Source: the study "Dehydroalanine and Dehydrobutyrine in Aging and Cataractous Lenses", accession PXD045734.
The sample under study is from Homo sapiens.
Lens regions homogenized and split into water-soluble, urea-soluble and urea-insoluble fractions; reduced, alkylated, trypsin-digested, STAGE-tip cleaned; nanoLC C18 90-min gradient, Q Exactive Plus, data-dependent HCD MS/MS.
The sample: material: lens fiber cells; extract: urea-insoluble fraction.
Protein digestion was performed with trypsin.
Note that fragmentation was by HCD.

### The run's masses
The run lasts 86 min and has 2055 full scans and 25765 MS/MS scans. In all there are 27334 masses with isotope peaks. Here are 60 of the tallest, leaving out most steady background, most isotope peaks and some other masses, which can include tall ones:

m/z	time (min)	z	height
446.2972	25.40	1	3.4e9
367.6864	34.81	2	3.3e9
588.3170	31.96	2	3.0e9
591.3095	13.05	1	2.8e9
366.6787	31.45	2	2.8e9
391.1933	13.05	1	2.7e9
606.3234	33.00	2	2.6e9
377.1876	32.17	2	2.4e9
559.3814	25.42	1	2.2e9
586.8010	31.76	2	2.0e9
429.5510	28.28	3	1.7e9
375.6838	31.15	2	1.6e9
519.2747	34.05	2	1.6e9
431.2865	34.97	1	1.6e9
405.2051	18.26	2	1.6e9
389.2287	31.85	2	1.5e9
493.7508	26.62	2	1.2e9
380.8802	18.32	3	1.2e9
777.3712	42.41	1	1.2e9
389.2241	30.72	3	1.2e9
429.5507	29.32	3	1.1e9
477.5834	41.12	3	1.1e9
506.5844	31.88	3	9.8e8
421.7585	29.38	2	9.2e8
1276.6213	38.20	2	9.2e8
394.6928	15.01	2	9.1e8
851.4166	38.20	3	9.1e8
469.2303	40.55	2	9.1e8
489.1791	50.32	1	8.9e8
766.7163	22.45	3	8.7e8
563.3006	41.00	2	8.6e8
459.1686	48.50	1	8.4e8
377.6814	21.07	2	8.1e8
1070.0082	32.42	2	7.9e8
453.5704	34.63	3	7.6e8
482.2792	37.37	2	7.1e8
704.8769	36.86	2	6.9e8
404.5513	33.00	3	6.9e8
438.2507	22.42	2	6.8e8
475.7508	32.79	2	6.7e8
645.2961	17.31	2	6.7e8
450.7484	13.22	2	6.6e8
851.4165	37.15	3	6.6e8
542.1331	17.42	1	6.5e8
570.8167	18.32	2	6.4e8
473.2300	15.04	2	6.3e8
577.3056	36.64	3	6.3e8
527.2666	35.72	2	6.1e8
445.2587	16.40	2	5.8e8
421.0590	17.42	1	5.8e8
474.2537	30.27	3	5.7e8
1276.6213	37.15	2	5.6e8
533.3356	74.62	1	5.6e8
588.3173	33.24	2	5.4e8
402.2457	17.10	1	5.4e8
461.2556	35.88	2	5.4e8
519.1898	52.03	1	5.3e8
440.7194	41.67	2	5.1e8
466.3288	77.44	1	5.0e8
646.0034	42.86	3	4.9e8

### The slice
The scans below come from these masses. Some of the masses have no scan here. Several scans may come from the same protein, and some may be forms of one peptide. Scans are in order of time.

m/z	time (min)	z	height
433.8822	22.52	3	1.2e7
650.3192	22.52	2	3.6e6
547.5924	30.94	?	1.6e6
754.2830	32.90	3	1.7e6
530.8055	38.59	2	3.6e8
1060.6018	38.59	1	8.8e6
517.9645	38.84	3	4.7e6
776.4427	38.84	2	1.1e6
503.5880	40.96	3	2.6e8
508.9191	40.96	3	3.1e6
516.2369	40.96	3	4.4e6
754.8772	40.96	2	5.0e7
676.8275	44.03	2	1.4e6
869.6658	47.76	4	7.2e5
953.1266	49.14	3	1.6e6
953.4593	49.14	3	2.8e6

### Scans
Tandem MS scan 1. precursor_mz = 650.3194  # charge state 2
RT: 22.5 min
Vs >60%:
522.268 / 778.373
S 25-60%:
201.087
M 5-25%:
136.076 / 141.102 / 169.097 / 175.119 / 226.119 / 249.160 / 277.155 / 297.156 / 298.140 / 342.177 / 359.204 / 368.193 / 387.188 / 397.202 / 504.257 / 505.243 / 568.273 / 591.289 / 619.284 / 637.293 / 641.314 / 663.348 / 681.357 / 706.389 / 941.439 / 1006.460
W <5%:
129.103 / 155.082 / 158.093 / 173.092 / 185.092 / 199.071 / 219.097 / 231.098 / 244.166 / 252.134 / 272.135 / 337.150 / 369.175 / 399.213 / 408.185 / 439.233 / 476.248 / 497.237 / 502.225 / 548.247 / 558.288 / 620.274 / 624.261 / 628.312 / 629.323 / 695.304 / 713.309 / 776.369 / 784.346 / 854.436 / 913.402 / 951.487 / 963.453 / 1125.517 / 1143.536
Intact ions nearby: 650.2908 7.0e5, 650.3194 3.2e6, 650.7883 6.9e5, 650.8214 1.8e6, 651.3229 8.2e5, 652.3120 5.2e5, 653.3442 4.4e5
Sequences that fit:
- YITERN[+0.9840]YPSR | secure
Assigned peaks: y4 at 522.268; b6 at 778.373; a2 at 249.160; y1 at 175.119; Y immonium at 136.076; y8-NH3 at 1006.460; y3 at 359.204; y5 at 637.293; b7 at 941.439; y3-NH3 at 342.177; prec-H2O 2+ at 641.314; b5 at 663.348; y5-H2O at 619.284; b2 at 277.155; y6 2+ at 397.202; y4-NH3 at 505.243; y4-H2O at 504.257; b9 at 1125.517; internal TE at 231.098; y5-NH3 at 620.274; y1-NH3 at 158.093; y6-NH3 at 776.369; internal PS at 185.092; internal TERN[+0.9840] at 502.225; internal RN[+0.9840] at 272.135

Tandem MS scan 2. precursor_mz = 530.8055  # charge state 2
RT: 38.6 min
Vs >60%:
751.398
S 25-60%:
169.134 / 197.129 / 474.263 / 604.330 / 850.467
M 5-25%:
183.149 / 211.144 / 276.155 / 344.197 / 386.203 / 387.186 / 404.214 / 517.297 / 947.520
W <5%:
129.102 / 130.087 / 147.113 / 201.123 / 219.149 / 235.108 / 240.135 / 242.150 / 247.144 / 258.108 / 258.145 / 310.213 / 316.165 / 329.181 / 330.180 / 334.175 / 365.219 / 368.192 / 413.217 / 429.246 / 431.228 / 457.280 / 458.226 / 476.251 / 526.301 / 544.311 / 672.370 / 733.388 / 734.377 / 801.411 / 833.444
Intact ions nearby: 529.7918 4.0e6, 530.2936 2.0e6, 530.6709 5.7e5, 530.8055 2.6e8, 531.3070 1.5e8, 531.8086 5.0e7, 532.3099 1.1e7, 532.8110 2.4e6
Sequences that fit:
- LPVFSLQEK | secure
Assigned peaks: y6 at 751.398; internal PV-CO at 169.134; y7 at 850.467; y8 2+ at 474.263; internal PV at 197.129; y5 at 604.330; b2 at 211.144; y8 at 947.520; a2 at 183.149; y3 at 404.214; y4 at 517.297; y3-NH3 at 387.186; y3-H2O at 386.203; internal PVF at 344.197; y2 at 276.155; y2-H2O at 258.145; internal FSLQ at 476.251; internal PVFS at 431.228; y1-H2O at 129.102; b3 at 310.213; internal QE at 258.108; y6-H2O at 733.388; y1 at 147.113; y6-NH3 at 734.377; internal SLQ at 329.181; y1-NH3 at 130.087; internal VFS at 334.175; internal LQ at 242.150; internal VF-CO at 219.149; internal PVFSLQ at 672.370; b5 at 544.311; internal SLQE at 458.226; internal VFS-H2O at 316.165; internal VF at 247.144; b5-H2O at 526.301; y7-NH3 at 833.444; internal SL at 201.123; internal FS at 235.108; b4 at 457.280

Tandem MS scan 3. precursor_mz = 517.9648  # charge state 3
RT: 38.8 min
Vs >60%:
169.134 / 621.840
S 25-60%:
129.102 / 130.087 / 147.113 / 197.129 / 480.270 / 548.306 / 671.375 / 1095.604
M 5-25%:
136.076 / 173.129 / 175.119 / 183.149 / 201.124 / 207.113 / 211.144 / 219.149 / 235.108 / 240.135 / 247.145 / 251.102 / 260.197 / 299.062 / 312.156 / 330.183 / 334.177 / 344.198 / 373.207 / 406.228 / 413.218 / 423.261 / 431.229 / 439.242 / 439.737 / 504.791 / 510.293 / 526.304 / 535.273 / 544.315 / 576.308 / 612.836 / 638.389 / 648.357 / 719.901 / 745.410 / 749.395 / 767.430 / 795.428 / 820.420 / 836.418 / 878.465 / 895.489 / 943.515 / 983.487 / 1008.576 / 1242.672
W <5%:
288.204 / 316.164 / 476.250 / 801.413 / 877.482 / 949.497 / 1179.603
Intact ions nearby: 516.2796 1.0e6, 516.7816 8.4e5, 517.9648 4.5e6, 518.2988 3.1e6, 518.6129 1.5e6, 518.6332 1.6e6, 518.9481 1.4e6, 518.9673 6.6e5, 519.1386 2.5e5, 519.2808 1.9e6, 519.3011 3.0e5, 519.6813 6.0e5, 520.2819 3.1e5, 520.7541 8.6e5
Against scan 2, the neutral mass is about 491.28 Da heavier. Shared peaks include scan 2's b2, b5 and y1. Shifted by that mass: scan 2's y2 to 767.430 (y6 here), y3 to 895.489 (y7 here), y4 to 1008.576 (y8 here), y5 to 1095.604 (y9 here), y6 to 1242.672 (y10 here).
Sequences that fit:
- LPVFSLQEKSYIK | secure
Assigned peaks: internal PV-CO at 169.134; y10 2+ at 621.840; internal PV at 197.129; y12 3+ at 480.270; y1 at 147.113; y1-H2O at 129.102; y9 2+ at 548.306; y9 at 1095.604; y11 2+ at 671.375; y1-NH3 at 130.087; y10 at 1242.672; y4 at 510.293; y6 at 767.430; internal SL-CO at 173.129; internal VF-CO at 219.149; y7 at 895.489; a2 at 183.149; y5 at 638.389; b2 at 211.144; y8 2+ at 504.791; y12 2+ at 719.901; y2 at 260.197; y7-NH3 at 878.465; y8 at 1008.576; internal PVFS at 431.229; internal VF at 247.145; Y immonium at 136.076; internal FS at 235.108; internal PVF at 344.198; y10-H2O 2+ at 612.836; internal FS-CO at 207.113; y7-NH3 2+ at 439.737; internal SL at 201.124; internal VFS at 334.177; y3 at 423.261; internal SY at 251.102; b5 at 544.315; y7-H2O 2+ at 439.242; b5-H2O at 526.304; y7-H2O at 877.482; internal VFS-H2O at 316.164; internal FSLQ at 476.250
Another precursor seems to contribute: AKELSVMFIETSAK [z=3] - y4 at 406.228; y5 at 535.273; y6 at 648.357; y7 at 795.428

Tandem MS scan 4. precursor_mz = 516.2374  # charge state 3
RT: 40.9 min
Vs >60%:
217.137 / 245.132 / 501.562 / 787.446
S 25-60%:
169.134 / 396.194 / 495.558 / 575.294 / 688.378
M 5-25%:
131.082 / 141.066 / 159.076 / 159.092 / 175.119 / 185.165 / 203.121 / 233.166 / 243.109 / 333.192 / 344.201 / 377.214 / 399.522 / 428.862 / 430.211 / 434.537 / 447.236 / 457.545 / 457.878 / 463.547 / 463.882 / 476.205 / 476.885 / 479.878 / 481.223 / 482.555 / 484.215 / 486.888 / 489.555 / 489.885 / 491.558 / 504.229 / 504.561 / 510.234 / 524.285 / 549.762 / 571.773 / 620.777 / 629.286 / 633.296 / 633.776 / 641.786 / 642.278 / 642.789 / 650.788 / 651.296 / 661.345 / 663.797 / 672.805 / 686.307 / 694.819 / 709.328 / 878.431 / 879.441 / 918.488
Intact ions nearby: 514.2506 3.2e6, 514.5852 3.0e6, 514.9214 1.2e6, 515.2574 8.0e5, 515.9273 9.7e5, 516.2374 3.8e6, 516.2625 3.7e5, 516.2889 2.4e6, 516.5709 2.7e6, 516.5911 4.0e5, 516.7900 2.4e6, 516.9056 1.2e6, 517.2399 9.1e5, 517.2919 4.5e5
Sequences that fit:
- GTSDFLGLGHFTTR with a calcium ion in place of two protons (+37.947 Da); the site is not settled | uncertain
Assigned peaks: y4 at 524.285; y12 3+ 13C at 463.882; y1 at 175.119; prec-H2O 3+ at 510.234; y12 3+ at 463.547; a2 at 131.082; y11 2+ at 651.296; y11 3+ at 434.537; b2 at 159.076; y11-NH3 2+ at 642.789; y12 2+ at 694.819; y3 at 377.214; b2-H2O at 141.066; y12-NH3 2+ at 686.307; y5 at 661.345

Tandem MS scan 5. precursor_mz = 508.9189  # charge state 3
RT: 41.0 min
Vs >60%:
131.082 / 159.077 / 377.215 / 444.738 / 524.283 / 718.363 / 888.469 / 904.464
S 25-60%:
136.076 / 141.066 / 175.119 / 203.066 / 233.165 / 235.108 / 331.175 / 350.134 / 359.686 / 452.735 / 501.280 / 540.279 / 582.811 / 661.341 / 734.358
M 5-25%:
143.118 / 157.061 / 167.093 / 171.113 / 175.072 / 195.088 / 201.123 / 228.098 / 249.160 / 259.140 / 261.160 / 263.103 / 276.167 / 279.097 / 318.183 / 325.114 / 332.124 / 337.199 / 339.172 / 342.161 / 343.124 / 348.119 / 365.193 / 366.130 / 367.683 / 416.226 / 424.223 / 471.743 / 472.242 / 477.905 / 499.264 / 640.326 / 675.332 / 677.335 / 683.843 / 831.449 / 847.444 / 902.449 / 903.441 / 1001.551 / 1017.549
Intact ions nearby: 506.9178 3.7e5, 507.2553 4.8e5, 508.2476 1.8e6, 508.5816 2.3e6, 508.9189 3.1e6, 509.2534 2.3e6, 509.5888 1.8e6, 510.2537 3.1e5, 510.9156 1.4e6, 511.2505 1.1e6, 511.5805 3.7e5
Sequences that fit: unassigned

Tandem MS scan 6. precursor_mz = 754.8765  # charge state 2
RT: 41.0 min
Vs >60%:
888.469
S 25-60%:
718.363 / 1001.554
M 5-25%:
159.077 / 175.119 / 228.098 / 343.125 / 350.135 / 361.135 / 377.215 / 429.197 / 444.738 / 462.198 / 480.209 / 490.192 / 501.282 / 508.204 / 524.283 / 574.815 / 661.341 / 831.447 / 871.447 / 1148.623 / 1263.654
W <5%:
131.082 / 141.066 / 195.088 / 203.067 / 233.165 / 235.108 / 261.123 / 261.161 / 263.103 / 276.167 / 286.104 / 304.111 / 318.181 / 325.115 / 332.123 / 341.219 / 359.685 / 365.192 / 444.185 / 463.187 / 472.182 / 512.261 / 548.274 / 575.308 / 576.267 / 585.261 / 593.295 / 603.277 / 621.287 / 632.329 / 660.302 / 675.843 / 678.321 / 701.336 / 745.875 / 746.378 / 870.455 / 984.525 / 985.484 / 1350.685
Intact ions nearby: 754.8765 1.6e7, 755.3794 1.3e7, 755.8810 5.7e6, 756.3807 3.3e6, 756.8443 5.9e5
Sequences that fit:
- GTSDFLGLGHFTTR | secure
Assigned peaks: y8 at 888.469; y6 at 718.363; y9 at 1001.554; y7 at 831.447; y4 at 524.283; y5 at 661.341; b4 at 361.135; y10 at 1148.623; b2 at 159.077; b4-H2O at 343.125; b5-H2O at 490.192; y8 2+ at 444.738; b5 at 508.204; y3 at 377.215; y9 2+ at 501.282; b3-H2O at 228.098; internal SDF at 350.135; a5 at 480.209; y1 at 175.119; y10 2+ at 574.815; y11 at 1263.654; y8-NH3 at 871.447; internal FL-CO at 233.165; a2 at 131.082; y12 at 1350.685; y2 at 276.167; b6-H2O at 603.277; internal LGLG at 341.219; y12 2+ at 675.843; internal SD at 203.067; internal DF at 263.103; prec-H2O 2+ 13C at 746.378; internal DF-CO at 235.108; internal FLG at 318.181; b2-H2O at 141.066; prec-H2O 2+ at 745.875; y11 2+ at 632.329; y8-H2O at 870.455; internal FL at 261.161; y6-NH3 at 701.336; y9-NH3 at 984.525; b7-H2O at 660.302; internal GH at 195.088; a6 at 593.295; b10 at 985.484; b6 at 621.287; internal GLGH at 365.192; internal SDF-H2O at 332.123

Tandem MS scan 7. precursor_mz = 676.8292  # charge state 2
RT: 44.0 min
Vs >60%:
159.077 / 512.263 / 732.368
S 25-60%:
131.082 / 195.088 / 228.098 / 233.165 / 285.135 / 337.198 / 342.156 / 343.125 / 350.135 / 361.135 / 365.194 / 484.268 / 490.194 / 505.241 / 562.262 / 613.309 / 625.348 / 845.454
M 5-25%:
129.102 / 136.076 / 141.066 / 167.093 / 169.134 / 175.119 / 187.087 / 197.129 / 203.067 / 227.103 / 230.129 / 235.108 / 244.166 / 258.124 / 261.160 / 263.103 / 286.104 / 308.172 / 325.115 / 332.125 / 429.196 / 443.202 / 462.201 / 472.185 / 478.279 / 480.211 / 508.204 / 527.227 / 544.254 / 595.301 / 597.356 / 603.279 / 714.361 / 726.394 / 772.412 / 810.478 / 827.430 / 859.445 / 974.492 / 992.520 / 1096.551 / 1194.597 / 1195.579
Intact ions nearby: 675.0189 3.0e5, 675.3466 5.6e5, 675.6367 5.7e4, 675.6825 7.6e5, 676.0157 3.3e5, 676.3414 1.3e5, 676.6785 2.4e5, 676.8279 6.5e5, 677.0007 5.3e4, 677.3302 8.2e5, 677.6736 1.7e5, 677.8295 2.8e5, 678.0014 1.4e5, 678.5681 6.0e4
Against scan 6, the neutral mass is about 156.09 Da lighter. Recurring here: that scan's b2, b4 and b5. Moved by the same mass: that scan's y5 to 505.241 (y4 here), y6 to 562.262 (y5 here), y8 to 732.368 (y7 here), y9 to 845.454 (y8 here), y10 to 992.520 (y9 here).
Sequences that fit:
- GTSDFLGLGHFTT | secure
Assigned peaks: y7 at 732.368; b2 at 159.077; internal GLGH at 365.194; y8 at 845.454; y5 at 562.262; a2 at 131.082; b3-H2O at 228.098; b4-H2O at 343.125; internal GHF at 342.156; internal SDF at 350.135; b4 at 361.135; b5-H2O at 490.194; y4 at 505.241; b2-H2O at 141.066; y7-H2O at 714.361; b5 at 508.204; y9 at 992.520; internal GHFT at 443.202; a5 at 480.211; internal LGH at 308.172; internal SDF-H2O at 332.125; y5-H2O at 544.254; b6-H2O at 603.279

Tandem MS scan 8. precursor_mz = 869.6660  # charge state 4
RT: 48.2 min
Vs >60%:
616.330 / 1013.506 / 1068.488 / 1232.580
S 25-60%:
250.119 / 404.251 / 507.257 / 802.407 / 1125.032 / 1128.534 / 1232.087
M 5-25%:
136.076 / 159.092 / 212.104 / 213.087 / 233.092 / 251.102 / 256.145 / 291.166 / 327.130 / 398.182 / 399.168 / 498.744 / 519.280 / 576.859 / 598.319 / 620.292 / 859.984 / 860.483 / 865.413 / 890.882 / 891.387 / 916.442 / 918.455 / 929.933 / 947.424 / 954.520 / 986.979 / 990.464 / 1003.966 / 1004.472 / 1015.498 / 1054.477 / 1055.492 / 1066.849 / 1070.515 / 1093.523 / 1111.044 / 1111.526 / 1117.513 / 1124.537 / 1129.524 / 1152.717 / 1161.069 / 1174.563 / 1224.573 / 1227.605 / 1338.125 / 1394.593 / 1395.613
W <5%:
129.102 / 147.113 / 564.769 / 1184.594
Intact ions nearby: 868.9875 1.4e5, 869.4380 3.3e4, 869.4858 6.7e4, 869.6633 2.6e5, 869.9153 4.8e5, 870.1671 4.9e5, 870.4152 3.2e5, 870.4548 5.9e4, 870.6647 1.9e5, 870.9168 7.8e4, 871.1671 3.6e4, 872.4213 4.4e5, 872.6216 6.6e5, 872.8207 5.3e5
Sequences that fit:
- N[+0.9840]YPSRQGPSYQN[+0.9840]DRDLIELVDPNWPDLGSK | outside chance
- NYPSRQGPSYQ[+0.9840]N[+0.9840]DRDLIELVDPNWPDLGSK | outside chance
- NYPSRQ[+0.9840]GPSYQN[+0.9840]DRDLIELVDPNWPDLGSK | outside chance
- N[+0.9840]YPSRQGPSYQ[+0.9840]NDRDLIELVDPNWPDLGSK | outside chance
Localization is not certain.
Assigned peaks, taking the likeliest candidate: y6 at 616.330; b18 2+ at 1068.488; y9 at 1013.506; b21 2+ 13C at 1232.580; y9 2+ at 507.257; b19 2+ at 1125.032; b21 2+ at 1232.087; y4 at 404.251; y7 at 802.407; y10 at 1128.534; internal PN at 212.104; W immonium at 159.092; Y immonium at 136.076; b17 2+ 13C at 1004.472; y3 at 291.166; b15 2+ 13C at 891.387; b20 2+ at 1174.563; internal WPD at 399.168; b16 2+ at 947.424; internal PNW at 398.182; internal DP at 213.087; b15 2+ at 890.882; y5 at 519.280; internal DPN at 327.130; b17 2+ at 1003.966; b12 at 1394.593; y9-NH3 2+ at 498.744; y6-H2O at 598.319; prec-NH3 4+ at 865.413; y11 at 1227.605; a2 at 251.102; y1 at 147.113; y1-H2O at 129.102; y10 2+ at 564.769

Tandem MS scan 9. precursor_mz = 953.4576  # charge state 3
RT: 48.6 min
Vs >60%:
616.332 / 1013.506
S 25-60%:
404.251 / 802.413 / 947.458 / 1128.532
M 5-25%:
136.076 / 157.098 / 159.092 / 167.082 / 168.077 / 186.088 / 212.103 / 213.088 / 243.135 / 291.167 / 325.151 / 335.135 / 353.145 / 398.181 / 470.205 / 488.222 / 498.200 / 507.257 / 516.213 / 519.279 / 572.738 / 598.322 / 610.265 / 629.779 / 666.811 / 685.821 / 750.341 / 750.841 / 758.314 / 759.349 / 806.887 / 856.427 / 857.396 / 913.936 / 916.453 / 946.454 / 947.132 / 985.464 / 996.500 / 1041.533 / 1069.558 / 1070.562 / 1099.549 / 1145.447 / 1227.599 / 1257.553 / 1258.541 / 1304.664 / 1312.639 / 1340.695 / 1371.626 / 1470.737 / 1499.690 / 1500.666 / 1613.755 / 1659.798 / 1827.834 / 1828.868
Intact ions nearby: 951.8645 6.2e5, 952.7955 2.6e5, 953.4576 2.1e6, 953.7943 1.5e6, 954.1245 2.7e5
Sequences that fit:
- QGPSYQN[+0.9840]DRDLIELVDPNWPDLGSK with an M+1 precursor | probable
- QGPSYQ[+0.9840]NDRDLIELVDPNWPDLGSK with an M+1 precursor | outside chance
Assigned peaks, taking the likeliest candidate: y9 at 1013.506; y6 at 616.332; y10 at 1128.532; y4 at 404.251; prec-NH3 3+ at 947.458; y7 at 802.413; b16-H2O 2+ at 913.936; b11-NH3 at 1258.541; y3 at 291.167; b13-NH3 at 1500.666; y9 2+ at 507.257; b13-NH3 2+ at 750.841; b4-NH3 at 353.145; y11 at 1227.599; prec-H2O 3+ at 947.132; b13-H2O 2+ at 750.341; b10-NH3 at 1145.447; internal PN at 212.103; y5 at 519.279; internal IE at 243.135; b16-NH3 at 1827.834; b13 2+ at 759.349; b12-NH3 at 1371.626; y8 at 916.453; y6-H2O at 598.322; internal DP at 213.088; W immonium at 159.092; y18 2+ at 1041.533; b2-H2O at 168.077; b10-H2O 2+ at 572.738; internal PNWPD at 610.265; b11-NH3 2+ at 629.779; b5-NH3 at 516.213; b14-NH3 at 1613.755; b7-H2O at 758.314; Y immonium at 136.076; b13-H2O at 1499.690; internal PNW at 398.181; b11-H2O at 1257.553; b15-H2O 2+ at 856.427; b14-H2O 2+ at 806.887; b12-H2O 2+ at 685.821; y12 at 1340.695; b2 at 186.088

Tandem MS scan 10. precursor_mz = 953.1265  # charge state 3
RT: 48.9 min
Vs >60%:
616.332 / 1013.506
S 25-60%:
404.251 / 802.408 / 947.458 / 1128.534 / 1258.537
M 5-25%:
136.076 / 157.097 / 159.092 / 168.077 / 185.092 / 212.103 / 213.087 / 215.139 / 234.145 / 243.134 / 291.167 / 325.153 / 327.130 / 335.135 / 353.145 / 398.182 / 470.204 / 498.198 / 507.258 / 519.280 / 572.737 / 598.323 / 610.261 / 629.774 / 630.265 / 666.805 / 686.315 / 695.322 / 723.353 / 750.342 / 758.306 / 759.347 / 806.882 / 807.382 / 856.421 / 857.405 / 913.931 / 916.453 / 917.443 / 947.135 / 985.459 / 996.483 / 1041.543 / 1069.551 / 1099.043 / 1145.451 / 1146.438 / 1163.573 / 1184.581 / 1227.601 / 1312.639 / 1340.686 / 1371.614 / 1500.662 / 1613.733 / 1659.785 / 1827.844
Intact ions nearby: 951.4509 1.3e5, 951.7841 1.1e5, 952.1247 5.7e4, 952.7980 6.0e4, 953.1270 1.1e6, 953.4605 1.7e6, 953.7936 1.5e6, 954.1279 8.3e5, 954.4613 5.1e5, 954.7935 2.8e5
Sequences that fit:
- QGPSYQN[+0.9840]DRDLIELVDPNWPDLGSK | probable
Assigned peaks: y9 at 1013.506; y6 at 616.332; y10 at 1128.534; y4 at 404.251; prec-NH3 3+ at 947.458; b11-NH3 at 1258.537; y7 at 802.408; b16-H2O 2+ at 913.931; b13-NH3 at 1500.662; y3 at 291.167; y9 2+ at 507.258; y11 at 1227.601; b10-NH3 at 1145.451; b13-H2O 2+ at 750.342; b13 2+ at 759.347; internal PN at 212.103; b16-NH3 at 1827.844; internal IE at 243.134; internal PNW at 398.182; b4-NH3 at 353.145; y5 at 519.280; y8 at 916.453; b12-NH3 2+ at 686.315; b14-NH3 at 1613.733; y6-H2O at 598.323; y12 at 1340.686; b14-NH3 2+ at 807.382; b12-NH3 at 1371.614; b10-H2O 2+ at 572.737; b14-H2O 2+ at 806.882; y9-NH3 at 996.483; b7-H2O at 758.306; internal PS-CO at 157.097; b2-H2O at 168.077; internal PNWPD at 610.261; b11-NH3 2+ at 629.774; internal DP at 213.087; W immonium at 159.092; internal PS at 185.092; internal DPN at 327.130; y2 at 234.145; Y immonium at 136.076; internal IE-CO at 215.139; b15-H2O 2+ at 856.421; y19 2+ at 1099.043

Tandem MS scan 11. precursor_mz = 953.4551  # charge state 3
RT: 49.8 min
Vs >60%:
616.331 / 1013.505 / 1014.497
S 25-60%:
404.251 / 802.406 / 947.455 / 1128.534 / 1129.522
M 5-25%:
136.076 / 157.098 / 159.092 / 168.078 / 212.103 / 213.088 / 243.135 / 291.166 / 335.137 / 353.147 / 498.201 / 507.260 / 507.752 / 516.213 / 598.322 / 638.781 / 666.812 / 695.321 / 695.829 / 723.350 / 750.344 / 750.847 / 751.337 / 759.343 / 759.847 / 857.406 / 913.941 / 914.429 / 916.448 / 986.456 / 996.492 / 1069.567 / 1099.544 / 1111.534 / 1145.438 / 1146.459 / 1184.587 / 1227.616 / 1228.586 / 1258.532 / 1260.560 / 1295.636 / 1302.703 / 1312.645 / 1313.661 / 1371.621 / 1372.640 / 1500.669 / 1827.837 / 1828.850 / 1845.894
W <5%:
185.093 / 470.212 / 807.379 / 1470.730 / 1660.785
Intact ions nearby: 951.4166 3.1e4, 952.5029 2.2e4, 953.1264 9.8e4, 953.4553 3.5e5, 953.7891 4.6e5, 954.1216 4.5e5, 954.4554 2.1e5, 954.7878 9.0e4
Sequences that fit:
- Q[+0.9840]GPSYQN[+0.9840]DRDLIELVDPNWPDLGSK | outside chance
- QGPSYQ[+0.9840]N[+0.9840]DRDLIELVDPNWPDLGSK | outside chance
- Q[+0.9840]GPSYQ[+0.9840]NDRDLIELVDPNWPDLGSK | outside chance
- QGPSYQN[+0.9840]DRDLIELVDPN[+0.9840]WPDLGSK | outside chance
Localization is not certain.
Assigned peaks, taking the likeliest candidate: y6 at 616.331; y9 at 1013.505; y7 at 802.406; y4 at 404.251; y10 at 1128.534; prec-H2O 3+ at 947.455; b11-H2O at 1258.532; b16-H2O 2+ at 914.429; b10-H2O at 1145.438; y3 at 291.166; b13-H2O at 1500.669; b13-H2O 2+ at 750.847; b15-NH3 2+ at 857.406; internal IE at 243.135; b13 2+ at 759.847; b4-H2O at 353.147; internal DP at 213.088; internal PNWPDL at 723.350; b16-NH3 at 1828.850; y11 at 1227.616; W immonium at 159.092; y6-H2O at 598.322; b12 2+ 13C at 695.829; y9 2+ at 507.260; b13-NH3 2+ at 751.337; internal PN at 212.103; b11 2+ at 638.781; Y immonium at 136.076; b16-H2O at 1827.837; b12 2+ at 695.321; internal PS-CO at 157.098; b5-H2O at 516.213; b12-H2O at 1371.621; y8 at 916.448; y9-NH3 at 996.492; internal PS at 185.093; b14-H2O 2+ at 807.379

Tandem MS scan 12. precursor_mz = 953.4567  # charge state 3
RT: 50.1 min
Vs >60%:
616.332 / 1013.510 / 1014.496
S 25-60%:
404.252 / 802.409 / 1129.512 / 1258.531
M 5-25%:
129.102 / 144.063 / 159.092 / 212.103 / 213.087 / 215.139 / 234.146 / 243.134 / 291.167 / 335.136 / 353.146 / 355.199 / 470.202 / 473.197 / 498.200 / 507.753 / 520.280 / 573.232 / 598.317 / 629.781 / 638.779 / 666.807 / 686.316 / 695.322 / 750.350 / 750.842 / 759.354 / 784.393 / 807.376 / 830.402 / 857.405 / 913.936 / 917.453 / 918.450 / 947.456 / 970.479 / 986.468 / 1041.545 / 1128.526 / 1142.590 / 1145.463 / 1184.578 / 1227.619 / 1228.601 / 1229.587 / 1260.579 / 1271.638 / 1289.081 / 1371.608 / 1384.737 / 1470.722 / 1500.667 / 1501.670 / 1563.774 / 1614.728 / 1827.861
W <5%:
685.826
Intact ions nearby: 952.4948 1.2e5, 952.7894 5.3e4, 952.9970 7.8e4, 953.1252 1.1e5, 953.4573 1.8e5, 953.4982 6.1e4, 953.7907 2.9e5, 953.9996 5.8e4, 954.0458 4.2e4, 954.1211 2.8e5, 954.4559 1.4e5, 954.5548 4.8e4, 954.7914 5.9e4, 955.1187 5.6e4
Sequences that fit:
- QGPSYQN[+0.9840]DRDLIELVDPN[+0.9840]WPDLGSK | outside chance
- QGPSYQ[+0.9840]NDRDLIELVDPN[+0.9840]WPDLGSK | outside chance
- Q[+0.9840]GPSYQN[+0.9840]DRDLIELVDPNWPDLGSK | outside chance
- QGPSYQ[+0.9840]N[+0.9840]DRDLIELVDPNWPDLGSK | outside chance
Localization is not certain.
Assigned peaks, taking the likeliest candidate: y6 at 616.332; y9 at 1014.496; y7 at 802.409; y10 at 1129.512; y4 at 404.252; b11-NH3 at 1258.531; b13-NH3 13C at 1501.670; prec-H2O 3+ at 947.456; b16-H2O 2+ at 913.936; y11 at 1228.601; y3 at 291.167; y6-H2O at 598.317; b10-NH3 at 1145.463; internal DP at 213.087; W immonium at 159.092; b13 2+ at 759.354; b13-NH3 at 1500.667; internal IE at 243.134; b13-NH3 2+ at 750.842; b10-NH3 2+ at 573.232; y8 13C at 918.450; internal IE-CO at 215.139; y8 at 917.453; b12-NH3 2+ at 686.316; b4-NH3 at 353.146; y7-H2O at 784.393; b11-NH3 2+ at 629.781; b14-NH3 2+ at 807.376; b13-H2O 2+ at 750.350; b16-NH3 at 1827.861; b12-NH3 at 1371.608; y9 2+ at 507.753; y13 at 1470.722; y1-H2O at 129.102; y2 at 234.146; b12-H2O 2+ at 685.826

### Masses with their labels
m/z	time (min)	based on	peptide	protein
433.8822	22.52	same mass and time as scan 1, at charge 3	YITERN[+0.9840]YPSR	LCTL
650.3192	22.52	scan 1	YITERN[+0.9840]YPSR	LCTL
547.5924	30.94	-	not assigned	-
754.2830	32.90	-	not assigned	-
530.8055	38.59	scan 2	LPVFSLQEK	LCTL
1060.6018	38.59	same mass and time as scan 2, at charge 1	LPVFSLQEK	LCTL
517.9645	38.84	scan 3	LPVFSLQEKSYIK	LCTL
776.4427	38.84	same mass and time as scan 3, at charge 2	LPVFSLQEKSYIK	LCTL
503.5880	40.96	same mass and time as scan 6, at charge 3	GTSDFLGLGHFTTR	LCTL
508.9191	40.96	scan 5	not assigned	-
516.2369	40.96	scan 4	GTSDFLGLGHFTTR plus a calcium ion in place of two protons (+37.947 Da), site not determined (only a guess)	LCTL, if the peptide is right
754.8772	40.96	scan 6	GTSDFLGLGHFTTR	LCTL
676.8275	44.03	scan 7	GTSDFLGLGHFTT	LCTL
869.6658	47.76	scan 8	N[+0.9840]YPSRQGPSYQN[+0.9840]DRDLIELVDPNWPDLGSK (only a guess)	LCTL, if the peptide is right
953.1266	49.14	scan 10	QGPSYQN[+0.9840]DRDLIELVDPNWPDLGSK	LCTL
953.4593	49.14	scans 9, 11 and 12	QGPSYQN[+0.9840]DRDLIELVDPNWPDLGSK with an M+1 precursor	LCTL

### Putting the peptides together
- Scans 1, 2, 3, 6, 7, 9 and 10: 6 peptides of Lactase-like protein (LCTL, Q6UWM7). These scans cover residues 321-382 of its 567 residues. Scans 4, 8, 11 and 12 may belong here too.